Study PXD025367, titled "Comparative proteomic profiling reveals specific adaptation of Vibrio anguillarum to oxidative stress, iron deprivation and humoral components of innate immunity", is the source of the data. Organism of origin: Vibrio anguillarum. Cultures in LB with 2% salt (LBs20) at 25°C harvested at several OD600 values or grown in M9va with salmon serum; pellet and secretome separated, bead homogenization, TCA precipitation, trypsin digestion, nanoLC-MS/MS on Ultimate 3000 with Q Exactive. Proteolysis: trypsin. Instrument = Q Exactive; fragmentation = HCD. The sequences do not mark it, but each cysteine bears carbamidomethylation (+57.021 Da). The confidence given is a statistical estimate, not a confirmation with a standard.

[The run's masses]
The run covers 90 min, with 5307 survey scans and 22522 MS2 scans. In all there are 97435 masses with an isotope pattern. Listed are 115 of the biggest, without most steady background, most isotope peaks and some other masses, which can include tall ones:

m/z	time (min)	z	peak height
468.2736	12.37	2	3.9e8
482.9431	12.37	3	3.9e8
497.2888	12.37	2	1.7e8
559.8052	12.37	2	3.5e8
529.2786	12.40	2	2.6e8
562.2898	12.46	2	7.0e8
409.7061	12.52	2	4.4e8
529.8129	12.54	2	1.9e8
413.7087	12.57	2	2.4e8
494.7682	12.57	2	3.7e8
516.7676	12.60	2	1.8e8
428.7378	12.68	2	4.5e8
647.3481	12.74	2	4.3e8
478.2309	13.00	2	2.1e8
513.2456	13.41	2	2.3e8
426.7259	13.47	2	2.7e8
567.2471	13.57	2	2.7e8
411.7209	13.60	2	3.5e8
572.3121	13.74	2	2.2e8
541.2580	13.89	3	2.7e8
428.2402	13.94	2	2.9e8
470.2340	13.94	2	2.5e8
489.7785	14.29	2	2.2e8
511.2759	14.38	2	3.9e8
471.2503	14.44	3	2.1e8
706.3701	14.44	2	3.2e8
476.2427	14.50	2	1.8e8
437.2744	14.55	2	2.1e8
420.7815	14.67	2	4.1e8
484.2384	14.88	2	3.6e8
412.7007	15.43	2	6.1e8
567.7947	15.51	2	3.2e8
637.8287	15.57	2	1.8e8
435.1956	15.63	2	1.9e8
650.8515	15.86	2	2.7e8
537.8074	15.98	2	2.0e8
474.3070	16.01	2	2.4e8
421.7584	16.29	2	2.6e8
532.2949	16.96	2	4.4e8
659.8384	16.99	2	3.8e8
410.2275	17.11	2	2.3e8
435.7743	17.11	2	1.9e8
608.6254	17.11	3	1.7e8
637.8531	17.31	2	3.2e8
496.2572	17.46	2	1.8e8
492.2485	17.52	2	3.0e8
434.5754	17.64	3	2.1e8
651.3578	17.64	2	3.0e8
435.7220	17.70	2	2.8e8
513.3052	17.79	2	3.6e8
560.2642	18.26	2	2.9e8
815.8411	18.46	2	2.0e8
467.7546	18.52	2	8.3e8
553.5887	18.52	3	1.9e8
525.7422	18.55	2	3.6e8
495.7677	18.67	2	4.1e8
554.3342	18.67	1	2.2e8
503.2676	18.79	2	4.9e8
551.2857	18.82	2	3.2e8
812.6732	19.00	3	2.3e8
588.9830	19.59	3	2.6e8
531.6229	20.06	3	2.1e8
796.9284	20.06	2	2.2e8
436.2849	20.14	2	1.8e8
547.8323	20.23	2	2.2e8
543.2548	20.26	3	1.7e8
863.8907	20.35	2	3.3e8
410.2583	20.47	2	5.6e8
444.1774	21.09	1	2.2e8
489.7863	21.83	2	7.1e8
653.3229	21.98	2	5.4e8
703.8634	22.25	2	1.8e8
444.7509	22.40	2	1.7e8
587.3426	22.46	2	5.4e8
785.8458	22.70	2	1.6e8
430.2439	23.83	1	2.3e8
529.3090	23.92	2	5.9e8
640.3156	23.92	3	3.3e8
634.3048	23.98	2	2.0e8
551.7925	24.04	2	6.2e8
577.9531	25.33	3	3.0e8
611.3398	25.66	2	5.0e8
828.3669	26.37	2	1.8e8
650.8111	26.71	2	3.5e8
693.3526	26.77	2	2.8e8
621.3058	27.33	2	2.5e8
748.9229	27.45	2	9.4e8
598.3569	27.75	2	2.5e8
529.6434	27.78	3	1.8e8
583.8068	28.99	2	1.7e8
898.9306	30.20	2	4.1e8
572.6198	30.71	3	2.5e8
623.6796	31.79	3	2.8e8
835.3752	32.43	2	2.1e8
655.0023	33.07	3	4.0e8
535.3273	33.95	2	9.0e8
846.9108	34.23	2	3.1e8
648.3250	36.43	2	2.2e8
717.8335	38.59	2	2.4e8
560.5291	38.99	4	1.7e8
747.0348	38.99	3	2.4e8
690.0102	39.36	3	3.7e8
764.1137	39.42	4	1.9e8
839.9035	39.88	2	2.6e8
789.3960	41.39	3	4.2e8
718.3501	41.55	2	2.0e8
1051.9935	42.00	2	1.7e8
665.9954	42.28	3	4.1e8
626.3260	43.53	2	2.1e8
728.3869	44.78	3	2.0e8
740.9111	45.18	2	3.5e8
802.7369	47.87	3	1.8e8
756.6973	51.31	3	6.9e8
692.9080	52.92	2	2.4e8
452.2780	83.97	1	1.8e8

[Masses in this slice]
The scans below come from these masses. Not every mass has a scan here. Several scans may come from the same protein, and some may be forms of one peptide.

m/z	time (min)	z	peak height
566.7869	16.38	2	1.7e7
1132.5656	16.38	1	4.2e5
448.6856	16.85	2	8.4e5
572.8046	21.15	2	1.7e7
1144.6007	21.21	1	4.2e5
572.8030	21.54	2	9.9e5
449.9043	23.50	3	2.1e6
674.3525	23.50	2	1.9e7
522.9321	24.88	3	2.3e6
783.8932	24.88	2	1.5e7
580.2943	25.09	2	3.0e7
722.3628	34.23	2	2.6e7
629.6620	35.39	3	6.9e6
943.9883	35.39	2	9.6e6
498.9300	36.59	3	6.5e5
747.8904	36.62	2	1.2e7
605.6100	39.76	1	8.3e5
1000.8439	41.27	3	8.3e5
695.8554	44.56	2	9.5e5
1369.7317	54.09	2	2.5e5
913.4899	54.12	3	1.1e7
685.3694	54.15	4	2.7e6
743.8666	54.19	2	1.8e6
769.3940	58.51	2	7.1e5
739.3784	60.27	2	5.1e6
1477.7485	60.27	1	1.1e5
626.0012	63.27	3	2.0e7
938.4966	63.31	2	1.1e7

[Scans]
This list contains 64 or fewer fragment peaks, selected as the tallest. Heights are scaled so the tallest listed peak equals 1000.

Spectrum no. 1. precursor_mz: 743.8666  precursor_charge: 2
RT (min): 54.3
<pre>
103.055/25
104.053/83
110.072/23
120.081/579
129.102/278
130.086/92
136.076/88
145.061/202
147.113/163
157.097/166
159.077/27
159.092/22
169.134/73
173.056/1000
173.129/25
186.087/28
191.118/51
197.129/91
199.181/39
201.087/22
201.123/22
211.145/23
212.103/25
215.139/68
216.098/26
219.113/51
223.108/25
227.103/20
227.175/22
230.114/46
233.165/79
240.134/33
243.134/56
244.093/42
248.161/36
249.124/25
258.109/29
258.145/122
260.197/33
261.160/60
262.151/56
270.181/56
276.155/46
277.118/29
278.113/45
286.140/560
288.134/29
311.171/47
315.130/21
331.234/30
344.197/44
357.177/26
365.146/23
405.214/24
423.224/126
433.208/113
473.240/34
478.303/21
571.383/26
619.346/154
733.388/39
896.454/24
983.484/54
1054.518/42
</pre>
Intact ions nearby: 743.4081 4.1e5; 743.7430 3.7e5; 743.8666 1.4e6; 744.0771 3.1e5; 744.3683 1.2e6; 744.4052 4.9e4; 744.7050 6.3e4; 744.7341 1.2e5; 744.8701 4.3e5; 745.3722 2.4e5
Likeliest peptide: (+43.01)-ELFASYNPVFEK, probability 90%
Protein: Sulfate ABC transporter substrate-binding protein (EAY07_16090, A0AAW4ATA3)
Annotated peaks: 147.11 y_1, 276.16 y_2, 423.22 y_3, 619.35 y_5, 733.39 y_6, 896.45 y_7, 983.48 y_8, 1054.52 y_9, 173.06 b_1, 286.14 b_2, 433.21 b_3, 129.10 y_1-H2O, 130.09 y_1-NH3, 145.06 a_1, 258.15 a_2, 405.21 a_3, 159.08 internal-AS, 169.13 internal-PV-CO, 191.12 internal-FA-CO, 197.13 internal-PV, 212.10 internal-NP, 219.11 internal-FA, 233.17 internal-LF-CO, 249.12 internal-FE-CO, 261.16 internal-LF, 277.12 internal-FE, 278.11 internal-YN, 311.17 internal-NPV, 344.20 internal-PVF, 365.15 internal-SYN, 473.24 internal-PVFE, 120.08 imm(F), 136.08 imm(Y)

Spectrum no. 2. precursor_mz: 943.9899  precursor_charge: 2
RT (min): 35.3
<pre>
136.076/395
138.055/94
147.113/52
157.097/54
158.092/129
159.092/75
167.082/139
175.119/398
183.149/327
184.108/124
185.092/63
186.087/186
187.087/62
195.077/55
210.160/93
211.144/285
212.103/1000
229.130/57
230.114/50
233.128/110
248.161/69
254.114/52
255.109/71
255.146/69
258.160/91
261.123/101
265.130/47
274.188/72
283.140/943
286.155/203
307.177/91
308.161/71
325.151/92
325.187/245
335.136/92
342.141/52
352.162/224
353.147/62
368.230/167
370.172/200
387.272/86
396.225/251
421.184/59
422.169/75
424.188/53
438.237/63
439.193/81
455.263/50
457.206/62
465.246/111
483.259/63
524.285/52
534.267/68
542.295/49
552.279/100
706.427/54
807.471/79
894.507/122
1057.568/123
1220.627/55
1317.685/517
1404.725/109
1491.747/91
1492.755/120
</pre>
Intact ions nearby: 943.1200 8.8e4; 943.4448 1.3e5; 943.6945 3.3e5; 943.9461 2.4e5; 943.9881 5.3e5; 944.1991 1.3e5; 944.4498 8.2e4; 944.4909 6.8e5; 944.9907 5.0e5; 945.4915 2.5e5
Likeliest peptide: LPNASSPYYSTTAFLVR, probability 99%
Protein: Sulfate ABC transporter substrate-binding protein (EAY07_16090, A0AAW4ATA3)
Annotated peaks: 175.12 y_1, 274.19 y_2, 387.27 y_3, 706.43 y_6, 807.47 y_7, 894.51 y_8, 1057.57 y_9, 1220.63 y_10, 1317.69 y_11, 1404.73 y_12, 1491.75 y_13, 211.14 b_2, 325.19 b_3, 396.23 b_4, 483.26 b_5, 158.09 y_1-NH3, 307.18 b_3-H2O, 308.16 b_3-NH3, 465.25 b_5-H2O, 552.28 b_6-H2O, 183.15 a_2, 368.23 a_4, 455.26 a_5, 157.10 internal-SP-CO, 167.08 internal-SP-H2O, 184.11 internal-PN-CO, 185.09 internal-SP, 186.09 internal-NA, 212.10 internal-PN, 233.13 internal-PY-CO, 261.12 internal-PY, 283.14 internal-PNA, 370.17 internal-PNAS, 424.19 internal-PYY, 457.21 internal-PNASS, 136.08 imm(Y), 1492.76 y_13 isotope

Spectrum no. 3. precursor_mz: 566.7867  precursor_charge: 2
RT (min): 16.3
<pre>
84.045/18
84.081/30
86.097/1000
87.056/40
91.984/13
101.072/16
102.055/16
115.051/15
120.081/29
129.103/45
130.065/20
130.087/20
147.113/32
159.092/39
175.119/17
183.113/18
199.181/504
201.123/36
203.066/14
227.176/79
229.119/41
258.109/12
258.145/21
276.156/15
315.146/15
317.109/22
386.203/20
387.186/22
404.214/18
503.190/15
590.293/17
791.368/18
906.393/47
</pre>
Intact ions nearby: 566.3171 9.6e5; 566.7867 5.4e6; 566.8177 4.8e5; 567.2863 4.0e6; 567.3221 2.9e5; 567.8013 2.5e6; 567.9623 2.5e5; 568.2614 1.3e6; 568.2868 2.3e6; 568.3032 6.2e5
Likeliest peptide: LIDSNWQEK, probability 99%
Protein: Sulfate ABC transporter substrate-binding protein (EAY07_16090, A0AAW4ATA3)
Annotated peaks: 147.11 y_1, 276.16 y_2, 404.21 y_3, 590.29 y_4, 791.37 y_6, 906.39 y_7, 227.18 b_2, 129.10 y_1-H2O, 130.09 y_1-NH3, 258.15 y_2-H2O, 386.20 y_3-H2O, 387.19 y_3-NH3, 199.18 a_2, 201.12 internal-ID-CO, 203.07 internal-DS, 229.12 internal-ID, 258.11 internal-QE, 315.15 internal-WQ, 317.11 internal-DSN, 503.19 internal-DSNW, 84.05 imm(E-H2O), 84.08 imm(K-NH3), 86.10 imm(L/I), 87.06 imm(N), 101.07 imm(Q), 102.06 imm(E), 159.09 imm(W)

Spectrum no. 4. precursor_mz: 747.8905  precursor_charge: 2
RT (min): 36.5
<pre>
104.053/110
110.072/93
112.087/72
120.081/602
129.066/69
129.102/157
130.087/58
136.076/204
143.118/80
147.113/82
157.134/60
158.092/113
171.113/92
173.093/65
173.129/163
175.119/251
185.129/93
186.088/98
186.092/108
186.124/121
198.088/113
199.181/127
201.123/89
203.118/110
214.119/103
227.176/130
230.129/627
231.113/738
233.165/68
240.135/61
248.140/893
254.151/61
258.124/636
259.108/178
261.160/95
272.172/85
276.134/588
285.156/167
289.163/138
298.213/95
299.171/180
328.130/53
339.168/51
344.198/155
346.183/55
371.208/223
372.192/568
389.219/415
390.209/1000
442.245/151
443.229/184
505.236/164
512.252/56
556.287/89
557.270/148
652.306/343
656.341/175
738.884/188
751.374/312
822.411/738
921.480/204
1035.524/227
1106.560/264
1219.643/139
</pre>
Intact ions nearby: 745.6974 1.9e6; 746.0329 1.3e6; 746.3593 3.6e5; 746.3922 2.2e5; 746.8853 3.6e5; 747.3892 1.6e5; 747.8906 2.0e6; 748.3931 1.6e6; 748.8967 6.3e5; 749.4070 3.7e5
Likeliest peptide: QFLANVAVFDTGGR, probability 99%
Protein: Sulfate ABC transporter substrate-binding protein (EAY07_16090, A0AAW4ATA3)
Annotated peaks: 175.12 y_1, 289.16 y_3, 390.21 y_4, 505.24 y_5, 652.31 y_6, 751.37 y_7, 822.41 y_8, 921.48 y_9, 1035.52 y_10, 1106.56 y_11, 1219.64 y_12, 276.13 b_2, 389.22 b_3, 158.09 y_1-NH3, 258.12 b_2-H2O, 259.11 b_2-NH3, 371.21 b_3-H2O, 372.19 b_3-NH3, 442.25 b_4-H2O, 443.23 b_4-NH3, 556.29 b_5-H2O, 557.27 b_5-NH3, 656.34 b_6-NH3, 248.14 a_2, 738.88 p-H2O++, 143.12 internal-VA-CO, 157.13 internal-LA-CO, 171.11 internal-VA, 185.13 internal-LA, 186.09 internal-AN, 186.12 internal-NV-CO, 214.12 internal-NV, 233.17 internal-FL-CO, 261.16 internal-FL, 285.16 internal-ANV, 299.17 internal-LAN, 112.09 imm(R-NH3), 120.08 imm(F)

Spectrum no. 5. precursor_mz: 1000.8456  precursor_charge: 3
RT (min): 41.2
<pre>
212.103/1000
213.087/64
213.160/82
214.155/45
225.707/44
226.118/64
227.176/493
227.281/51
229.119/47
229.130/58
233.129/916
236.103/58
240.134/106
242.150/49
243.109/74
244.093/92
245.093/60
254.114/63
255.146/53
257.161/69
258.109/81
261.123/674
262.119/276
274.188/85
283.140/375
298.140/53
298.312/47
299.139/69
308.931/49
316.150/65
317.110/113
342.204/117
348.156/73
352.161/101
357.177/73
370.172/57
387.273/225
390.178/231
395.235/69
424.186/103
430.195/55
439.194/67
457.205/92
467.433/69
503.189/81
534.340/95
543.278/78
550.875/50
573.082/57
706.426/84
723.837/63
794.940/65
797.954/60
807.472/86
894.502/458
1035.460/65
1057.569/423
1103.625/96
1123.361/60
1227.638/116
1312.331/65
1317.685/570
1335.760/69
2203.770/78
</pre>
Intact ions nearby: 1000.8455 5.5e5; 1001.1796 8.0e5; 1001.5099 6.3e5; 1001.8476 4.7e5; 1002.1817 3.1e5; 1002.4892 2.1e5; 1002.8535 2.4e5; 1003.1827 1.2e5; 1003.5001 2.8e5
Relative to scan 2, the neutral mass is about 1113.55 Da heavier. The peaks in common include that scan's y_2, y_3, y_6, y_7, y_8, y_9 and y_11.
Likeliest peptide: LIDSNWQEKLPNASSPYYSTTAFLVR, probability 90%
Protein: Sulfate ABC transporter substrate-binding protein (EAY07_16090, A0AAW4ATA3)
Annotated peaks: 274.19 y_2, 387.27 y_3, 534.34 y_4, 706.43 y_6, 807.47 y_7, 894.50 y_8, 1057.57 y_9, 1317.69 y_11, 227.18 b_2, 342.20 b_3, 543.28 b_5, 1227.64 b_10, 257.16 y_2-NH3, 395.24 y_7-H2O++, 283.14 internal-PNA, 298.14 internal-IDS-H2O, 316.15 internal-IDS, 317.11 internal-DSN, 348.16 internal-SPY, 370.17 internal-PNAS, 424.19 internal-PYY, 430.20 internal-IDSN, 457.21 internal-PNASS, 503.19 internal-DSNW

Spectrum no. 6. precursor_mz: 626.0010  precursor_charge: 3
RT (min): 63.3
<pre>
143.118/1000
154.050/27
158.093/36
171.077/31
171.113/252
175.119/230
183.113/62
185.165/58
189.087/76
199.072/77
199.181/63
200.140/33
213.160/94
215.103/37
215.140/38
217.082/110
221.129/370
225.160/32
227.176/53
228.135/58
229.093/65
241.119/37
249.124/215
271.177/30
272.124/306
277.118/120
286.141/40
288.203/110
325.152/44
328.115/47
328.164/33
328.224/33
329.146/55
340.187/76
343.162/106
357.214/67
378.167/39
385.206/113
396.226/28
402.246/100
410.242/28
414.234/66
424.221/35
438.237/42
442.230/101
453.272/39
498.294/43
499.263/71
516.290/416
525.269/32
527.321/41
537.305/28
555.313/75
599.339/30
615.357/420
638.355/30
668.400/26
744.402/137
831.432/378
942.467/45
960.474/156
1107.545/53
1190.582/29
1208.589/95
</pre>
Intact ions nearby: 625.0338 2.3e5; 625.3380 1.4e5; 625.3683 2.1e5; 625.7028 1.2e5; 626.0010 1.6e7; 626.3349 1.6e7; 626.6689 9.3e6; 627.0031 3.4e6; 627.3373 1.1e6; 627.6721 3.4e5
Likeliest peptide: GIGDVLITFESEVNNIR, probability 99%
Protein: Sulfate ABC transporter substrate-binding protein (EAY07_16090, A0AAW4ATA3)
Annotated peaks: 175.12 y_1, 288.20 y_2, 402.25 y_3, 516.29 y_4, 615.36 y_5, 744.40 y_6, 831.43 y_7, 960.47 y_8, 1107.55 y_9, 1208.59 y_10, 171.11 b_2, 228.14 b_3, 343.16 b_4, 442.23 b_5, 555.31 b_6, 668.40 b_7, 158.09 y_1-NH3, 271.18 y_2-NH3, 499.26 y_4-NH3, 942.47 y_8-H2O, 1190.58 y_10-H2O, 325.15 b_4-H2O, 424.22 b_5-H2O, 537.31 b_6-H2O, 143.12 a_2, 200.14 a_3, 414.23 a_5, 527.32 a_6, 185.17 internal-VL-CO, 189.09 internal-ES-CO, 199.07 internal-ES-H2O, 199.18 internal-LI-CO, 213.16 internal-VL, 215.10 internal-DV, 215.14 internal-IT, 217.08 internal-ES, 221.13 internal-TF-CO, 227.18 internal-LI, 229.09 internal-NN, 249.12 internal-TF, 272.12 internal-GDV, 277.12 internal-FE, 286.14 internal-IGD, 328.16 internal-VNN, 328.22 internal-LIT, 378.17 internal-TFE, 385.21 internal-IGDV

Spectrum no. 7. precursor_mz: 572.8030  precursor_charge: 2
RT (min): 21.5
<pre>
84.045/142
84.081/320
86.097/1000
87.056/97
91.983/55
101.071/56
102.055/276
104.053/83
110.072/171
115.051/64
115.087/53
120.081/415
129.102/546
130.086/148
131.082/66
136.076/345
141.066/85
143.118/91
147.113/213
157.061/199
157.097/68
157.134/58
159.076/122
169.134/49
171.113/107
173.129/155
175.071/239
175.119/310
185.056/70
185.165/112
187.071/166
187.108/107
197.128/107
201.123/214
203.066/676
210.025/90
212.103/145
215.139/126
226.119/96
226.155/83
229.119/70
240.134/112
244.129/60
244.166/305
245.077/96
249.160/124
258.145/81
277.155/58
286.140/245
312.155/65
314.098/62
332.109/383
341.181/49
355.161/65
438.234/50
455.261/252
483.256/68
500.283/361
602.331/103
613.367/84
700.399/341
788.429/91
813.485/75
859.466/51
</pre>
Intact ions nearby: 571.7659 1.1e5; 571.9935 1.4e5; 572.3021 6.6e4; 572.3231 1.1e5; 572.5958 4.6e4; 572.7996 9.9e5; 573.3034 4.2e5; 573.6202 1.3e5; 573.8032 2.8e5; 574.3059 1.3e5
Likeliest peptide: ADVASVFPNPK, probability 99%
Protein: Sulfate ABC transporter substrate-binding protein (EAY07_16090, A0AAW4ATA3)
Annotated peaks: 147.11 y_1, 244.17 y_2, 455.26 y_4, 602.33 y_5, 788.43 y_7, 859.47 y_8, 187.07 b_2, 286.14 b_3, 129.10 y_1-H2O, 130.09 y_1-NH3, 226.16 y_2-H2O, 341.18 y_3-NH3, 438.23 y_4-NH3, 159.08 a_2, 258.15 a_3, 84.08 imm(K-NH3), 87.06 imm(N), 120.08 imm(F)

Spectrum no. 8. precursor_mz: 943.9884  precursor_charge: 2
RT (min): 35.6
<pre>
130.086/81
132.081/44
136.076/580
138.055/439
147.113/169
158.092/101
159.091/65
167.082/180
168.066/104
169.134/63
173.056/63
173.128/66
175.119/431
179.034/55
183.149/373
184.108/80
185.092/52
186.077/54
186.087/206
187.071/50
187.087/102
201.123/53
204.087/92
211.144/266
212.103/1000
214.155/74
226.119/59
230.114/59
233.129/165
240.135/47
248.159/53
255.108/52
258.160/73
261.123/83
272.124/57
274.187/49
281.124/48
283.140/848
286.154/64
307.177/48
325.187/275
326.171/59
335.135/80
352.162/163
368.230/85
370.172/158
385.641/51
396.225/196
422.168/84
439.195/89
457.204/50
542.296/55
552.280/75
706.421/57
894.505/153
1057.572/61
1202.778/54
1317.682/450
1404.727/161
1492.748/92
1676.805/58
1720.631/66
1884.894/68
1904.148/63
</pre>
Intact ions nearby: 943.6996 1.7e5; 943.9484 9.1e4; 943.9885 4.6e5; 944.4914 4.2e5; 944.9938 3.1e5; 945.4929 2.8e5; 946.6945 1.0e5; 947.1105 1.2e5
The same precursor as scan 2 and at about the same time. Recurring here: that scan's b_4, y_1, y_2, y_6, y_8, y_9, y_11 and y_12.
Likeliest peptide: LPNASSPYYSTTAFLVR, probability 99%
Protein: Sulfate ABC transporter substrate-binding protein (EAY07_16090, A0AAW4ATA3)
Annotated peaks: 175.12 y_1, 274.19 y_2, 706.42 y_6, 894.51 y_8, 1057.57 y_9, 1317.68 y_11, 1404.73 y_12, 211.14 b_2, 325.19 b_3, 396.23 b_4, 158.09 y_1-NH3, 307.18 b_3-H2O, 552.28 b_6-H2O, 183.15 a_2, 368.23 a_4, 272.12 internal-SSP, 283.14 internal-PNA, 370.17 internal-PNAS, 457.20 internal-PNASS, 136.08 imm(Y)

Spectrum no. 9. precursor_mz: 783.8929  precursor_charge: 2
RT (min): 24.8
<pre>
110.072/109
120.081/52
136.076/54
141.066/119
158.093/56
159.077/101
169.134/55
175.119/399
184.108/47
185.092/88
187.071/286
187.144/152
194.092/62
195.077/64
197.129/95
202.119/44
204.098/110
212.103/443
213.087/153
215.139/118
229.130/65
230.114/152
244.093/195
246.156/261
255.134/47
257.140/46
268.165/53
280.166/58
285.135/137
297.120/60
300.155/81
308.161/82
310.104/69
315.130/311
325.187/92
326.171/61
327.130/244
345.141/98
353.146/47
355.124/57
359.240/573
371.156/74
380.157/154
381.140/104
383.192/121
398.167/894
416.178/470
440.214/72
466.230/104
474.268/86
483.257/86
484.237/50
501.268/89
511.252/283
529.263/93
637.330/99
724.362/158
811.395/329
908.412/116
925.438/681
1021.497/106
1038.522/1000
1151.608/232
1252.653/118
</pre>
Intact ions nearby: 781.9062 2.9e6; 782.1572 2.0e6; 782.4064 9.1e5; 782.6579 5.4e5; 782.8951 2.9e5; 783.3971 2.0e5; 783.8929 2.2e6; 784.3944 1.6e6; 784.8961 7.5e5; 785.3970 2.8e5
Likeliest peptide: ADQTILNSSYDIAR, probability 99%
Protein: Sulfate ABC transporter substrate-binding protein (EAY07_16090, A0AAW4ATA3)
Annotated peaks: 175.12 y_1, 246.16 y_2, 359.24 y_3, 474.27 y_4, 637.33 y_5, 724.36 y_6, 811.40 y_7, 925.44 y_8, 1038.52 y_9, 1151.61 y_10, 1252.65 y_11, 187.07 b_2, 315.13 b_3, 416.18 b_4, 529.26 b_5, 158.09 y_1-NH3, 229.13 y_2-NH3, 908.41 y_8-NH3, 1021.50 y_9-NH3, 297.12 b_3-H2O, 398.17 b_4-H2O, 511.25 b_5-H2O, 159.08 a_2, 501.27 a_5, 187.14 internal-TI-CO, 197.13 internal-TI-H2O, 202.12 internal-QT-CO, 212.10 internal-QT-H2O, 215.14 internal-TI, 230.11 internal-QT, 244.09 internal-DQ, 300.16 internal-DIA, 327.13 internal-DQT-H2O, 345.14 internal-DQT, 136.08 imm(Y)

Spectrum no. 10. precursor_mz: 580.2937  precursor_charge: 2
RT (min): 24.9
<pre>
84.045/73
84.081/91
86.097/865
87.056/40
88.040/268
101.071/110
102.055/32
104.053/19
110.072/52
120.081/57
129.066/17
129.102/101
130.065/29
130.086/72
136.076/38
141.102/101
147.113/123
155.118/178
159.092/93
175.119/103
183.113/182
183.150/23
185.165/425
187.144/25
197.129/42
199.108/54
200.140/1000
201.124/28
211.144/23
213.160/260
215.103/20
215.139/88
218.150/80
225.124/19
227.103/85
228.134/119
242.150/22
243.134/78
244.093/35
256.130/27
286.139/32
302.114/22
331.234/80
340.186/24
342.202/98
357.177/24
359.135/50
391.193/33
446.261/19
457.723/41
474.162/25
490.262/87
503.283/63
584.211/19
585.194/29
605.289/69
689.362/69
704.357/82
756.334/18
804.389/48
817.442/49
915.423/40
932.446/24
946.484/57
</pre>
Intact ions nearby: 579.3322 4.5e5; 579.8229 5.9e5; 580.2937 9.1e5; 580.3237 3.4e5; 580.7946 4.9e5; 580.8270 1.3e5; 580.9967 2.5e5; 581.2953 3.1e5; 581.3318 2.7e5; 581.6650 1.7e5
Likeliest peptide: NIQDWGDLAK, probability 99%
Protein: Sulfate ABC transporter substrate-binding protein (EAY07_16090, A0AAW4ATA3)
Annotated peaks: 147.11 y_1, 218.15 y_2, 331.23 y_3, 446.26 y_4, 503.28 y_5, 689.36 y_6, 804.39 y_7, 932.45 y_8, 228.13 b_2, 129.10 y_1-H2O, 130.09 y_1-NH3, 201.12 y_2-NH3, 915.42 y_8-NH3, 457.72 y_8-H2O++, 87.06 a_1, 200.14 a_2, 242.15 internal-IQ, 244.09 internal-QD, 286.14 internal-GDL, 302.11 internal-DW, 357.18 internal-IQD, 359.14 internal-DWG, 474.16 internal-DWGD, 84.05 imm(Q-NH3), 84.08 imm(K-NH3), 86.10 imm(L/I), 88.04 imm(D), 101.07 imm(Q), 159.09 imm(W)

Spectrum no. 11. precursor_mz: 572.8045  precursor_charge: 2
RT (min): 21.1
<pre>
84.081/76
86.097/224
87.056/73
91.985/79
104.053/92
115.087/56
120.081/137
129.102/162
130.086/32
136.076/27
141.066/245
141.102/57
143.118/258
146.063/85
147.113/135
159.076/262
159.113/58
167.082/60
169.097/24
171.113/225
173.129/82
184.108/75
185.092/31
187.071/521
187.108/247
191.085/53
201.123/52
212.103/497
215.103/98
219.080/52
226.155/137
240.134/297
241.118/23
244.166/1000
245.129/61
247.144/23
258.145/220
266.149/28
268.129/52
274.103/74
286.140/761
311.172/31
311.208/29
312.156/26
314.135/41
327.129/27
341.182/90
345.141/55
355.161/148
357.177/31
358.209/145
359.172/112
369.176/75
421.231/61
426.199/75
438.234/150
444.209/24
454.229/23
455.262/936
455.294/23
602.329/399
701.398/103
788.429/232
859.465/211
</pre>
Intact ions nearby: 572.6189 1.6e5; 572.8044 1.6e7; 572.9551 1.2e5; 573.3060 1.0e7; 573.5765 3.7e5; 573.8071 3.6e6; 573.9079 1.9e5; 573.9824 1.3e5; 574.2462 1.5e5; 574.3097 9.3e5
The same precursor as scan 7 and at about the same time. The peaks in common include that scan's b_2, b_3, y_1, y_2, y_4, y_5, y_7 and y_8.
Likeliest peptide: ADVASVFPNPK, probability 99%
Protein: Sulfate ABC transporter substrate-binding protein (EAY07_16090, A0AAW4ATA3)
Annotated peaks: 147.11 y_1, 244.17 y_2, 358.21 y_3, 455.26 y_4, 602.33 y_5, 701.40 y_6, 788.43 y_7, 859.47 y_8, 187.07 b_2, 286.14 b_3, 357.18 b_4, 444.21 b_5, 129.10 y_1-H2O, 130.09 y_1-NH3, 226.16 y_2-H2O, 341.18 y_3-NH3, 438.23 y_4-NH3, 421.23 y_8-H2O++, 268.13 b_3-H2O, 426.20 b_5-H2O, 159.08 a_2, 258.15 a_3, 143.12 internal-VA-CO, 159.11 internal-SV-CO, 169.10 internal-SV-H2O, 171.11 internal-VA, 184.11 internal-PN-CO, 187.11 internal-SV, 212.10 internal-PN, 215.10 internal-DV, 245.13 internal-FP, 247.14 internal-VF, 359.17 internal-FPN, 84.08 imm(K-NH3), 87.06 imm(N), 120.08 imm(F)

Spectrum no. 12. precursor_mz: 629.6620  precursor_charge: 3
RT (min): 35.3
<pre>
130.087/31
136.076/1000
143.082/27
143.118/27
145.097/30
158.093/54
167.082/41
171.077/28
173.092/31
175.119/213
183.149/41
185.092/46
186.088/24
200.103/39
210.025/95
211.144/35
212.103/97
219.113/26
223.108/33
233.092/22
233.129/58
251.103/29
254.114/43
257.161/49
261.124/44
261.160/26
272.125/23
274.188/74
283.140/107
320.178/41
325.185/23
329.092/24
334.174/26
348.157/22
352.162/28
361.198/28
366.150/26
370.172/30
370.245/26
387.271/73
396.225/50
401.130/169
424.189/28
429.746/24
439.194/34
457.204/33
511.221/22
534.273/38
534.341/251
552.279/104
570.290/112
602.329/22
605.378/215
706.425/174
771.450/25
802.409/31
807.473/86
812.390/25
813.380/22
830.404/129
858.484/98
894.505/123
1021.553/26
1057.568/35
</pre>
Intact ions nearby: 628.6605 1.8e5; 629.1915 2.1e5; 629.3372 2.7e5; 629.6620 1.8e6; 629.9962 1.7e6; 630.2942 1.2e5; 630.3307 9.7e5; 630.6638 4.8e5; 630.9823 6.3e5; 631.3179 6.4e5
The same neutral mass as scan 2, at another charge and at about the same time. Recurring here: that scan's b_4, y_1, y_2, y_3, y_6, y_7, y_8 and y_9.
Likeliest peptide: LPNASSPYYSTTAFLVR, probability 99%
Protein: Sulfate ABC transporter substrate-binding protein (EAY07_16090, A0AAW4ATA3)
Annotated peaks: 175.12 y_1, 274.19 y_2, 387.27 y_3, 534.34 y_4, 605.38 y_5, 706.43 y_6, 807.47 y_7, 894.51 y_8, 1057.57 y_9, 211.14 b_2, 325.19 b_3, 396.23 b_4, 570.29 b_6, 830.40 b_8, 158.09 y_1-NH3, 257.16 y_2-NH3, 370.25 y_3-NH3, 552.28 b_6-H2O, 812.39 b_8-H2O, 813.38 b_8-NH3, 183.15 a_2, 802.41 a_8, 145.10 internal-TA-CO, 167.08 internal-SP-H2O, 173.09 internal-TA, 185.09 internal-SP, 186.09 internal-NA, 212.10 internal-PN, 219.11 internal-AF, 223.11 internal-YS-CO, 233.09 internal-YS-H2O, 233.13 internal-PY-CO, 251.10 internal-YS, 254.11 internal-SSP-H2O, 261.12 internal-PY, 261.16 internal-FL, 272.13 internal-SSP, 283.14 internal-PNA, 348.16 internal-SPY, 370.17 internal-PNAS, 424.19 internal-PYY, 457.20 internal-PNASS, 511.22 internal-SPYY, 136.08 imm(Y)

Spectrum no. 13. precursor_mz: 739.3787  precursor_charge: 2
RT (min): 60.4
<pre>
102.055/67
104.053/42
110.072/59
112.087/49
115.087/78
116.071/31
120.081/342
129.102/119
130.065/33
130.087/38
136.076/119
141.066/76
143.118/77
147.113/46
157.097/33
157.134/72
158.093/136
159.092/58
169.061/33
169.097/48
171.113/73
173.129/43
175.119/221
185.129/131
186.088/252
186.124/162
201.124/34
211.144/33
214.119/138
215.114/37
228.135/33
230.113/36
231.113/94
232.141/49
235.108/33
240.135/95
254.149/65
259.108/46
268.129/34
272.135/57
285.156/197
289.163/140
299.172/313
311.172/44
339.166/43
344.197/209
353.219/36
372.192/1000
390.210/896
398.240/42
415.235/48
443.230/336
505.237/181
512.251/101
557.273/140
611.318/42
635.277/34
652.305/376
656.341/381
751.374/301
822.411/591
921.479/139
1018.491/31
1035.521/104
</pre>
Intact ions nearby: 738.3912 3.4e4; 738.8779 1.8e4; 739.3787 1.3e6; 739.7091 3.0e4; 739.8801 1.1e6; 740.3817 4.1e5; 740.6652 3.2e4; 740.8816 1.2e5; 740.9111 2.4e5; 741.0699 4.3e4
Relative to scan 4, the neutral mass is about 17.02 Da lighter. Shared peaks include that scan's y_3, y_4, y_5, y_6, y_7, y_8, y_9 and y_10. Shifted by that mass: scan 4's b_2 to 259.11, b_3 to 372.19.
Likeliest peptide: (-17.03)-QFLANVAVFDTGGR, probability 99%
Protein: Sulfate ABC transporter substrate-binding protein (EAY07_16090, A0AAW4ATA3)
Annotated peaks: 175.12 y_1, 232.14 y_2, 289.16 y_3, 390.21 y_4, 505.24 y_5, 652.31 y_6, 751.37 y_7, 822.41 y_8, 921.48 y_9, 1035.52 y_10, 259.11 b_2, 372.19 b_3, 443.23 b_4, 557.27 b_5, 656.34 b_6, 158.09 y_1-NH3, 215.11 y_2-NH3, 272.14 y_3-NH3, 635.28 y_6-NH3, 1018.49 y_10-NH3, 231.11 a_2, 344.20 a_3, 415.24 a_4, 143.12 internal-VA-CO, 157.13 internal-LA-CO, 171.11 internal-VA, 185.13 internal-LA, 186.09 internal-AN, 186.12 internal-NV-CO, 214.12 internal-NV, 285.16 internal-ANV, 299.17 internal-LAN, 398.24 internal-LANV, 112.09 imm(R-NH3), 120.08 imm(F)

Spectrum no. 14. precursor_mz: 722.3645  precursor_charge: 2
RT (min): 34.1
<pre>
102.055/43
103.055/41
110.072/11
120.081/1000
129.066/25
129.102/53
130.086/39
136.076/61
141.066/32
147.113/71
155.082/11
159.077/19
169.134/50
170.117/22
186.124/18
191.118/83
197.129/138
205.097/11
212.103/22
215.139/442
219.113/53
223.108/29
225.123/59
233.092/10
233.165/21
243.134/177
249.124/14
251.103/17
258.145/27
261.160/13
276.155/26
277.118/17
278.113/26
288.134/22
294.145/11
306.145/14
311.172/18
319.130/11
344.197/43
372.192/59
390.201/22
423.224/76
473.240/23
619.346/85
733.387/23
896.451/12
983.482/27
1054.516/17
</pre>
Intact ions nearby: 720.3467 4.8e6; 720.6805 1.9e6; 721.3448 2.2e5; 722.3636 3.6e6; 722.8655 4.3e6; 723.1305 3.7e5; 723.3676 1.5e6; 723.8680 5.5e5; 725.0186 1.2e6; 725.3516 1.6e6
Relative to scan 1, the neutral mass is about 43.00 Da lighter. Recurring here: that scan's y_1, y_2, y_3, y_5, y_6, y_7, y_8 and y_9. Moved by the same mass: that scan's b_2 to 243.13, b_3 to 390.20.
Likeliest peptide: ELFASYNPVFEK, probability 99%
Protein: Sulfate ABC transporter substrate-binding protein (EAY07_16090, A0AAW4ATA3)
Annotated peaks: 147.11 y_1, 276.16 y_2, 423.22 y_3, 619.35 y_5, 733.39 y_6, 896.45 y_7, 983.48 y_8, 1054.52 y_9, 243.13 b_2, 390.20 b_3, 129.10 y_1-H2O, 130.09 y_1-NH3, 258.15 y_2-H2O, 225.12 b_2-H2O, 372.19 b_3-H2O, 102.06 a_1, 215.14 a_2, 141.07 internal-AS-H2O, 159.08 internal-AS, 169.13 internal-PV-CO, 191.12 internal-FA-CO, 197.13 internal-PV, 212.10 internal-NP, 219.11 internal-FA, 223.11 internal-SY-CO, 233.09 internal-SY-H2O, 233.17 internal-LF-CO, 249.12 internal-FE-CO, 251.10 internal-SY, 261.16 internal-LF, 277.12 internal-FE, 278.11 internal-YN, 288.13 internal-FAS-H2O, 306.15 internal-FAS, 311.17 internal-NPV, 344.20 internal-PVF, 473.24 internal-PVFE, 120.08 imm(F), 136.08 imm(Y)

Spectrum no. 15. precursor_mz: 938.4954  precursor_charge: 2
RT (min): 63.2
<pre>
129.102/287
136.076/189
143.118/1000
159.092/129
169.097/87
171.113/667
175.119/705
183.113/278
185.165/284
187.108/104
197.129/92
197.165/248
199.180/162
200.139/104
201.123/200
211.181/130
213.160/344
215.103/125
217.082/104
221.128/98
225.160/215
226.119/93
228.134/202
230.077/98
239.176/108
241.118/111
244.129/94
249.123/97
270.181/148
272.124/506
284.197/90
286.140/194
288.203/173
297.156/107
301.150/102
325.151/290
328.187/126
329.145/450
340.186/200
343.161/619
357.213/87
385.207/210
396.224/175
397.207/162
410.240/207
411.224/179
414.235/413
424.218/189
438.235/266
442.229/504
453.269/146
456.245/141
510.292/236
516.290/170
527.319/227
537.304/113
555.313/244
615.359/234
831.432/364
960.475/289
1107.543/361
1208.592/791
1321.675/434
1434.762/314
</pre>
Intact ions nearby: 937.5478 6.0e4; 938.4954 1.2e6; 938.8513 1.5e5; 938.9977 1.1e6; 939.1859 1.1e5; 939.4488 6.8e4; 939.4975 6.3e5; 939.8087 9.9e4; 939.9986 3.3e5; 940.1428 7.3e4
Same neutral mass as scan 6, in a different charge state and at about the same time. Recurring here: scan 6's y_1, y_2, y_4, y_5, y_7, y_8, y_9 and y_10.
Likeliest peptide: GIGDVLITFESEVNNIR, probability 99%
Protein: Sulfate ABC transporter substrate-binding protein (EAY07_16090, A0AAW4ATA3)
Annotated peaks: 175.12 y_1, 288.20 y_2, 516.29 y_4, 615.36 y_5, 831.43 y_7, 960.48 y_8, 1107.54 y_9, 1208.59 y_10, 1321.68 y_11, 1434.76 y_12, 171.11 b_2, 228.13 b_3, 343.16 b_4, 442.23 b_5, 555.31 b_6, 325.15 b_4-H2O, 424.22 b_5-H2O, 537.30 b_6-H2O, 143.12 a_2, 200.14 a_3, 414.24 a_5, 527.32 a_6, 185.17 internal-VL-CO, 187.11 internal-DV-CO, 213.16 internal-VL, 215.10 internal-DV, 217.08 internal-ES, 221.13 internal-TF-CO, 249.12 internal-TF, 272.12 internal-GDV, 286.14 internal-IGD, 328.19 internal-DVL, 385.21 internal-IGDV

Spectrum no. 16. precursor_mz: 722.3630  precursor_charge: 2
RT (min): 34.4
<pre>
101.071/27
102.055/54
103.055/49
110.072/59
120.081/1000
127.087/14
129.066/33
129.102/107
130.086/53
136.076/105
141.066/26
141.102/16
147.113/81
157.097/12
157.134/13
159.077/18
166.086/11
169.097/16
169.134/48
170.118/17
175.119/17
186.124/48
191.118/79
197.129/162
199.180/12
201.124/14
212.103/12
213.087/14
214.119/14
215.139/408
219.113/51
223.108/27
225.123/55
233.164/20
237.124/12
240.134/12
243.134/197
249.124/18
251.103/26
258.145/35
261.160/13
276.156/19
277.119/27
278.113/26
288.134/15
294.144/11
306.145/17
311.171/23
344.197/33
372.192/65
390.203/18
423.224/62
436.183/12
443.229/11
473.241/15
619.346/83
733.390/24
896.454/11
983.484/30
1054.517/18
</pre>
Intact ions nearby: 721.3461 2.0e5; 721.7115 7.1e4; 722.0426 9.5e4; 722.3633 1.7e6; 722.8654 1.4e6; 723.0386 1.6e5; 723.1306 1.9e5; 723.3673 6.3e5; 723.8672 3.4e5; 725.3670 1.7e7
Same precursor as scan 14 and at about the same time. Shared peaks include that scan's y_1, y_2, y_3, y_5, y_6, y_7, y_8 and y_9.
Likeliest peptide: ELFASYNPVFEK, probability 99%
Protein: Sulfate ABC transporter substrate-binding protein (EAY07_16090, A0AAW4ATA3)
Annotated peaks: 147.11 y_1, 276.16 y_2, 423.22 y_3, 619.35 y_5, 733.39 y_6, 896.45 y_7, 983.48 y_8, 1054.52 y_9, 243.13 b_2, 390.20 b_3, 129.10 y_1-H2O, 130.09 y_1-NH3, 258.15 y_2-H2O, 225.12 b_2-H2O, 372.19 b_3-H2O, 443.23 b_4-H2O, 102.06 a_1, 215.14 a_2, 141.07 internal-AS-H2O, 159.08 internal-AS, 169.13 internal-PV-CO, 191.12 internal-FA-CO, 197.13 internal-PV, 212.10 internal-NP, 219.11 internal-FA, 223.11 internal-SY-CO, 233.16 internal-LF-CO, 249.12 internal-FE-CO, 251.10 internal-SY, 261.16 internal-LF, 277.12 internal-FE, 278.11 internal-YN, 288.13 internal-FAS-H2O, 306.15 internal-FAS, 311.17 internal-NPV, 344.20 internal-PVF, 436.18 internal-ASYN, 473.24 internal-PVFE, 120.08 imm(F), 136.08 imm(Y)

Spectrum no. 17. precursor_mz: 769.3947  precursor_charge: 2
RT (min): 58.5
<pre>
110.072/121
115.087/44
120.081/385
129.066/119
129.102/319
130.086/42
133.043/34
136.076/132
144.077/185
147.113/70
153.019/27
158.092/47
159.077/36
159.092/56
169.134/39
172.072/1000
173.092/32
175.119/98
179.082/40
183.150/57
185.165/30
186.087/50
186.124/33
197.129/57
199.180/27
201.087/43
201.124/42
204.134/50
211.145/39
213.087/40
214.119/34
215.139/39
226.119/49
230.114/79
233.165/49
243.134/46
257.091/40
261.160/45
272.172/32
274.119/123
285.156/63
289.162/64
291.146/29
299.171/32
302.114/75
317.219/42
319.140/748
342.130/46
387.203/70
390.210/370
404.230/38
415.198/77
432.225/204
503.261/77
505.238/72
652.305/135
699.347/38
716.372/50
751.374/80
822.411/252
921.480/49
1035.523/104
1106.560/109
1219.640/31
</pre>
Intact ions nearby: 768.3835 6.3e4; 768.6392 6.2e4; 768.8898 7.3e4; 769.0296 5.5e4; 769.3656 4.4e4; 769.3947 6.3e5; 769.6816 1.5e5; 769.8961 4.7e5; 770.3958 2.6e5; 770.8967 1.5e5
Compared with scan 4, the neutral mass is about 43.01 Da heavier. Recurring here: scan 4's y_5, y_6, y_7, y_8, y_9, y_10, y_11 and y_12. Shifted by that mass: that scan's b_2 to 319.14, b_3 to 432.23.
Likeliest peptide: (+43.01)-QFLANVAVFDTGGR, probability 90%
Protein: Sulfate ABC transporter substrate-binding protein (EAY07_16090, A0AAW4ATA3)
Annotated peaks: 175.12 y_1, 289.16 y_3, 390.21 y_4, 505.24 y_5, 652.31 y_6, 751.37 y_7, 822.41 y_8, 921.48 y_9, 1035.52 y_10, 1106.56 y_11, 1219.64 y_12, 172.07 b_1, 319.14 b_2, 432.23 b_3, 503.26 b_4, 716.37 b_6, 158.09 y_1-NH3, 302.11 b_2-NH3, 415.20 b_3-NH3, 699.35 b_6-NH3, 144.08 a_1, 291.15 a_2, 404.23 a_3, 159.08 internal-TG, 186.09 internal-AN, 186.12 internal-NV-CO, 214.12 internal-NV, 233.17 internal-FL-CO, 261.16 internal-FL, 285.16 internal-ANV, 299.17 internal-LAN, 120.08 imm(F)

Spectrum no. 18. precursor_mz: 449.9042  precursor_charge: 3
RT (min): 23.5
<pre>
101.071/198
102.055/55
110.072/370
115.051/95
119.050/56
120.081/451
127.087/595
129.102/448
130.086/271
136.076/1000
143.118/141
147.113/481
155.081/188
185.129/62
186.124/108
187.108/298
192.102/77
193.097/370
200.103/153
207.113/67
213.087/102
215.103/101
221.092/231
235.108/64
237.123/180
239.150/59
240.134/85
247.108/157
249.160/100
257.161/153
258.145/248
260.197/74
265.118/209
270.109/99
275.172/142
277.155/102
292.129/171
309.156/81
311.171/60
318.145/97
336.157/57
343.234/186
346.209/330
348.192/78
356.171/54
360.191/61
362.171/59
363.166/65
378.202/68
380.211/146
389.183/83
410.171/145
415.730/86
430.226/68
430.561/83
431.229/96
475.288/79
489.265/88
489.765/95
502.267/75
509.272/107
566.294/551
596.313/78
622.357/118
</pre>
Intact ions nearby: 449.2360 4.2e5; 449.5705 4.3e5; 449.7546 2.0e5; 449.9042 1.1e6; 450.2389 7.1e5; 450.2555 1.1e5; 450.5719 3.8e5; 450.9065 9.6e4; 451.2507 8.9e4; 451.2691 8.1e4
Likeliest peptide: YTYLAAVGYAQK, probability 99%
Protein: Sulfate ABC transporter substrate-binding protein (EAY07_16090, A0AAW4ATA3)
Annotated peaks: 147.11 y_1, 275.17 y_2, 346.21 y_3, 509.27 y_4, 566.29 y_5, 265.12 b_2, 129.10 y_1-H2O, 130.09 y_1-NH3, 257.16 y_2-H2O, 258.15 y_2-NH3, 360.19 y_7-NH3++, 247.11 b_2-H2O, 410.17 b_3-H2O, 237.12 a_2, 292.13 internal-GYA, 348.19 internal-YLA, 363.17 internal-YAQ, 378.20 internal-TYL, 101.07 imm(Q), 136.08 imm(Y)

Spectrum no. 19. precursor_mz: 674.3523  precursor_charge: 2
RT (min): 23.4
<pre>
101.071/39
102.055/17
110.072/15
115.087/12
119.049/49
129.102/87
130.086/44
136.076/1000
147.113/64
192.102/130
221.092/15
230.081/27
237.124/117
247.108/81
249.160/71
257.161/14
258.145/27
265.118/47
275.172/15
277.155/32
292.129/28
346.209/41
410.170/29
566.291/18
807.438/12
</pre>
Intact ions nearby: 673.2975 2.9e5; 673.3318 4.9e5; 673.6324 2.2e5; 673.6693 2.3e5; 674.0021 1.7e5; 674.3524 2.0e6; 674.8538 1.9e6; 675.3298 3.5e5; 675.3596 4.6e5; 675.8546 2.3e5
Same neutral mass as scan 18, at another charge and at about the same time. Recurring here: scan 18's b_2, y_1, y_2, y_3 and y_5.
Likeliest peptide: YTYLAAVGYAQK, probability 99%
Protein: Sulfate ABC transporter substrate-binding protein (EAY07_16090, A0AAW4ATA3)
Annotated peaks: 147.11 y_1, 275.17 y_2, 346.21 y_3, 566.29 y_5, 807.44 y_8, 265.12 b_2, 129.10 y_1-H2O, 130.09 y_1-NH3, 257.16 y_2-H2O, 258.15 y_2-NH3, 247.11 b_2-H2O, 410.17 b_3-H2O, 237.12 a_2, 221.09 internal-GY, 249.16 internal-YL-CO, 277.16 internal-YL, 292.13 internal-GYA, 101.07 imm(Q), 136.08 imm(Y)

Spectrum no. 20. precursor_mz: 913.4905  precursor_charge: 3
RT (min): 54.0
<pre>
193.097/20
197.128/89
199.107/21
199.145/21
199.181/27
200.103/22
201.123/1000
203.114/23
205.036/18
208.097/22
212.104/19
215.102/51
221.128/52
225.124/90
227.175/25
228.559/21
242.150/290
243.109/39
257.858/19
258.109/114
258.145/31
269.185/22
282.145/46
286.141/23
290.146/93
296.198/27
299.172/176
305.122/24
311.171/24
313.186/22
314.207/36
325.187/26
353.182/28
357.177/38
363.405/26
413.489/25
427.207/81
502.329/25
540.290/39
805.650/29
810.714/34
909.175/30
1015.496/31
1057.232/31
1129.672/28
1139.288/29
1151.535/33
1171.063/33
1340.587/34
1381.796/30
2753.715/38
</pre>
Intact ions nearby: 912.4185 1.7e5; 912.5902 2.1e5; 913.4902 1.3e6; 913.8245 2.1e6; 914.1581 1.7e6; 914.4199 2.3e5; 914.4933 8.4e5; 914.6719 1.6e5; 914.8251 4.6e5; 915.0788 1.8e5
Likeliest peptide: SILQGLAADVVTFNQVTDVQVLHDR, probability 60% / other, probability 40%
Protein: Sulfate ABC transporter substrate-binding protein (EAY07_16090, A0AAW4ATA3), if the peptide is right
Annotated peaks: 290.15 y_2, 427.21 y_3, 540.29 y_4, 201.12 b_2, 314.21 b_3, 296.20 b_3-H2O, 199.15 internal-VV, 199.18 internal-IL-CO, 215.10 internal-DV, 227.18 internal-IL, 242.15 internal-LQ, 243.11 internal-NQ, 258.11 internal-AAD, 286.14 internal-ADV, 299.17 internal-LQG, 313.19 internal-GLAA, 357.18 internal-AADV

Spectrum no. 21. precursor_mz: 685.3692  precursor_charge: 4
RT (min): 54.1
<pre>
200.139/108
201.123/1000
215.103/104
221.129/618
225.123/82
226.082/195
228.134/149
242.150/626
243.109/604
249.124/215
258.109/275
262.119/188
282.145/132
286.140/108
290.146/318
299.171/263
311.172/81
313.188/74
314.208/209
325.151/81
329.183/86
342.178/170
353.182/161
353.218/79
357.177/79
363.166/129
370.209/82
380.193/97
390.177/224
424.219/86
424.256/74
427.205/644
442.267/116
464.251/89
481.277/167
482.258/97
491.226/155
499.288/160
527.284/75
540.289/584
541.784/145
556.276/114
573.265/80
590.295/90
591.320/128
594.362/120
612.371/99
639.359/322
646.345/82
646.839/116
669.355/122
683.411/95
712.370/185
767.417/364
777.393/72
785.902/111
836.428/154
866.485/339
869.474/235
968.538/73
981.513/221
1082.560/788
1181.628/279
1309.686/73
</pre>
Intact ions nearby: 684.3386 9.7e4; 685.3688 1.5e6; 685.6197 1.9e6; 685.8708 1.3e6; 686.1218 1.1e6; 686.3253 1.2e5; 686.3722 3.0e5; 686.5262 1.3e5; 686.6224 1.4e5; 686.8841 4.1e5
Likeliest peptide: SILQGLAADVVTFNQVTDVQVLHDR, probability 99%
Protein: Sulfate ABC transporter substrate-binding protein (EAY07_16090, A0AAW4ATA3)
Annotated peaks: 290.15 y_2, 427.21 y_3, 540.29 y_4, 639.36 y_5, 767.42 y_6, 866.49 y_7, 981.51 y_8, 1082.56 y_9, 541.78 y_9++, 1181.63 y_10, 591.32 y_10++, 1309.69 y_11, 712.37 y_12++, 785.90 y_13++, 836.43 y_14++, 201.12 b_2, 314.21 b_3, 442.27 b_4, 499.29 b_5, 612.37 b_6, 683.41 b_7, 869.47 b_9, 968.54 b_10, 646.35 y_11-H2O++, 646.84 y_11-NH3++, 777.39 y_13-NH3++, 424.26 b_4-H2O, 481.28 b_5-H2O, 482.26 b_5-NH3, 594.36 b_6-H2O, 200.14 internal-QV-CO, 215.10 internal-DV, 221.13 internal-TF-CO, 228.13 internal-QV, 242.15 internal-LQ, 243.11 internal-NQ, 249.12 internal-TF, 258.11 internal-AAD, 262.12 internal-FN, 286.14 internal-ADV, 299.17 internal-LQG, 311.17 internal-QVT-H2O, 313.19 internal-GLAA, 329.18 internal-QVT, 342.18 internal-NQV, 357.18 internal-AADV, 363.17 internal-TFN, 370.21 internal-QGLA, 390.18 internal-FNQ, 491.23 internal-TFNQ

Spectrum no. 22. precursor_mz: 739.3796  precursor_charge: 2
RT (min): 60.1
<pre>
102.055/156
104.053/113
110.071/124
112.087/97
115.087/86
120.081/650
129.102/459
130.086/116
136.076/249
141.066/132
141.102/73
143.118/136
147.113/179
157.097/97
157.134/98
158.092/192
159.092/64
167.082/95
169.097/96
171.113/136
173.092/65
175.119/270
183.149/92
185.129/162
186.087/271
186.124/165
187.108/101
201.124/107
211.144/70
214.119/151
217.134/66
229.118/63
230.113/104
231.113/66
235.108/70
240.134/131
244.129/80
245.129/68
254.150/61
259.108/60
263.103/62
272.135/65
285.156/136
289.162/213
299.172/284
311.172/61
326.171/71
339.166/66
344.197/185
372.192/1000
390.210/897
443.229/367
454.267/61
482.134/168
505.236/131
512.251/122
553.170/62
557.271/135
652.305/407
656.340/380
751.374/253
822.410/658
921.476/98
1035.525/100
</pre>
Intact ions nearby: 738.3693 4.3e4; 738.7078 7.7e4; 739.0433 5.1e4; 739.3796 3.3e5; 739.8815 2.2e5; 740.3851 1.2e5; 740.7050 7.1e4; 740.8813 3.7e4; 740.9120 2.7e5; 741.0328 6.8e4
Same precursor as scan 13 and at about the same time. The peaks in common include scan 13's y_3, y_4, y_5, y_6, y_7, y_8, y_9 and y_10.
Likeliest peptide: (-17.03)-QFLANVAVFDTGGR, probability 99%
Protein: Sulfate ABC transporter substrate-binding protein (EAY07_16090, A0AAW4ATA3)
Annotated peaks: 175.12 y_1, 289.16 y_3, 390.21 y_4, 505.24 y_5, 652.31 y_6, 751.37 y_7, 822.41 y_8, 921.48 y_9, 1035.53 y_10, 259.11 b_2, 372.19 b_3, 443.23 b_4, 557.27 b_5, 656.34 b_6, 158.09 y_1-NH3, 272.14 y_3-NH3, 231.11 a_2, 344.20 a_3, 143.12 internal-VA-CO, 157.13 internal-LA-CO, 171.11 internal-VA, 185.13 internal-LA, 186.09 internal-AN, 186.12 internal-NV-CO, 214.12 internal-NV, 235.11 internal-FD-CO, 263.10 internal-FD, 285.16 internal-ANV, 299.17 internal-LAN, 112.09 imm(R-NH3), 120.08 imm(F)

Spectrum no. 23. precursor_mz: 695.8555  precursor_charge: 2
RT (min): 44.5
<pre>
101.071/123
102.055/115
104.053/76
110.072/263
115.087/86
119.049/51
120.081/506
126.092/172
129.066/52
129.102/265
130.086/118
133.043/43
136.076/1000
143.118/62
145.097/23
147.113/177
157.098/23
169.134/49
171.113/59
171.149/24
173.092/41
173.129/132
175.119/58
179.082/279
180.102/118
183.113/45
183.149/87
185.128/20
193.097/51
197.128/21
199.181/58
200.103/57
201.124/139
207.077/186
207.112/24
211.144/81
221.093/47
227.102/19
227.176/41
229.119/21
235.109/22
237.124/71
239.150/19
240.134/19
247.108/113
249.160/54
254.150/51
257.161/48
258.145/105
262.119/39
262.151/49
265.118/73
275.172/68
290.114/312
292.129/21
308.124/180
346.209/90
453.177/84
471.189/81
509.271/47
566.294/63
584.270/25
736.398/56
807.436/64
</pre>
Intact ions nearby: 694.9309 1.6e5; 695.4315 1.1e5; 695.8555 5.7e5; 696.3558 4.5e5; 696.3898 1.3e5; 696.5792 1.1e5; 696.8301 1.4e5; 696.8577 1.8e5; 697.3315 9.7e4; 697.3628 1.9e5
Relative to scan 18, the neutral mass is about 43.01 Da heavier. Recurring here: that scan's y_1, y_2, y_3, y_4 and y_5. Moved by the same mass: scan 18's b_2 to 308.12.
Likeliest peptide: (+43.01)-YTYLAAVGYAQK, probability 85% / other, probability 15%
Protein: Sulfate ABC transporter substrate-binding protein (EAY07_16090, A0AAW4ATA3)
Annotated peaks: 147.11 y_1, 275.17 y_2, 346.21 y_3, 509.27 y_4, 566.29 y_5, 736.40 y_7, 807.44 y_8, 207.08 b_1, 308.12 b_2, 471.19 b_3, 584.27 b_4, 129.10 y_1-H2O, 130.09 y_1-NH3, 257.16 y_2-H2O, 258.15 y_2-NH3, 290.11 b_2-H2O, 453.18 b_3-H2O, 179.08 a_1, 143.12 internal-AV-CO, 157.10 internal-VG, 171.11 internal-AV, 185.13 internal-LA, 193.10 internal-GY-CO, 200.10 internal-AQ, 207.11 internal-YA-CO, 221.09 internal-GY, 235.11 internal-YA, 237.12 internal-TY-CO, 247.11 internal-TY-H2O, 265.12 internal-TY, 292.13 internal-GYA, 101.07 imm(Q), 136.08 imm(Y)

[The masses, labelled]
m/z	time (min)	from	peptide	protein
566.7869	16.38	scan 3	LIDSNWQEK	Sulfate ABC transporter substrate-binding protein (A0AAW4ATA3)
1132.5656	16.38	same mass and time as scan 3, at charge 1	LIDSNWQEK	Sulfate ABC transporter substrate-binding protein (A0AAW4ATA3)
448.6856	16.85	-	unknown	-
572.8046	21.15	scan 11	ADVASVFPNPK	Sulfate ABC transporter substrate-binding protein (A0AAW4ATA3)
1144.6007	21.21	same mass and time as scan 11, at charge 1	ADVASVFPNPK	Sulfate ABC transporter substrate-binding protein (A0AAW4ATA3)
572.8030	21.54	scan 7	ADVASVFPNPK	Sulfate ABC transporter substrate-binding protein (A0AAW4ATA3)
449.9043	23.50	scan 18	YTYLAAVGYAQK	Sulfate ABC transporter substrate-binding protein (A0AAW4ATA3)
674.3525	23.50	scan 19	YTYLAAVGYAQK	Sulfate ABC transporter substrate-binding protein (A0AAW4ATA3)
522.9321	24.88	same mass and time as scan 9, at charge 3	ADQTILNSSYDIAR	Sulfate ABC transporter substrate-binding protein (A0AAW4ATA3)
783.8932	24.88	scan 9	ADQTILNSSYDIAR	Sulfate ABC transporter substrate-binding protein (A0AAW4ATA3)
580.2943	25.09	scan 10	NIQDWGDLAK	Sulfate ABC transporter substrate-binding protein (A0AAW4ATA3)
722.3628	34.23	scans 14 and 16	ELFASYNPVFEK	Sulfate ABC transporter substrate-binding protein (A0AAW4ATA3)
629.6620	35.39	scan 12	LPNASSPYYSTTAFLVR	Sulfate ABC transporter substrate-binding protein (A0AAW4ATA3)
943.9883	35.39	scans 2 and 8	LPNASSPYYSTTAFLVR	Sulfate ABC transporter substrate-binding protein (A0AAW4ATA3)
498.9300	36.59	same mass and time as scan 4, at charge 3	QFLANVAVFDTGGR	Sulfate ABC transporter substrate-binding protein (A0AAW4ATA3)
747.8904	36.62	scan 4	QFLANVAVFDTGGR	Sulfate ABC transporter substrate-binding protein (A0AAW4ATA3)
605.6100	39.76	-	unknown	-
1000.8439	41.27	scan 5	LIDSNWQEKLPNASSPYYSTTAFLVR	Sulfate ABC transporter substrate-binding protein (A0AAW4ATA3)
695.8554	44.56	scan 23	(+43.01)-YTYLAAVGYAQK	Sulfate ABC transporter substrate-binding protein (A0AAW4ATA3)
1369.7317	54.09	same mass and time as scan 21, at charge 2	SILQGLAADVVTFNQVTDVQVLHDR	Sulfate ABC transporter substrate-binding protein (A0AAW4ATA3)
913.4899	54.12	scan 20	SILQGLAADVVTFNQVTDVQVLHDR (uncertain)	Sulfate ABC transporter substrate-binding protein (A0AAW4ATA3), if the peptide is right
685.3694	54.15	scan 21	SILQGLAADVVTFNQVTDVQVLHDR	Sulfate ABC transporter substrate-binding protein (A0AAW4ATA3)
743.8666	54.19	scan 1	(+43.01)-ELFASYNPVFEK	Sulfate ABC transporter substrate-binding protein (A0AAW4ATA3)
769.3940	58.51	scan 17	(+43.01)-QFLANVAVFDTGGR	Sulfate ABC transporter substrate-binding protein (A0AAW4ATA3)
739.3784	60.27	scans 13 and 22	(-17.03)-QFLANVAVFDTGGR	Sulfate ABC transporter substrate-binding protein (A0AAW4ATA3)
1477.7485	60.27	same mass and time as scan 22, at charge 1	(-17.03)-QFLANVAVFDTGGR	Sulfate ABC transporter substrate-binding protein (A0AAW4ATA3)
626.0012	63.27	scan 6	GIGDVLITFESEVNNIR	Sulfate ABC transporter substrate-binding protein (A0AAW4ATA3)
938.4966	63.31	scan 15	GIGDVLITFESEVNNIR	Sulfate ABC transporter substrate-binding protein (A0AAW4ATA3)

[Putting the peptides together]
- Scans 1, 2, 3, 4, 5, 6, 7, 8, 9, 10, 11, 12, 13, 14, 15, 16, 17, 18, 19, 21, 22 and 23: 11 peptides of Sulfate ABC transporter substrate-binding protein (EAY07_16090, A0AAW4ATA3). These scans cover residues 22-47, 72-96, 99-124, 130-150, 157-168, 184-197 and 207-223 of its 333 residues. Scan 20 may belong here too.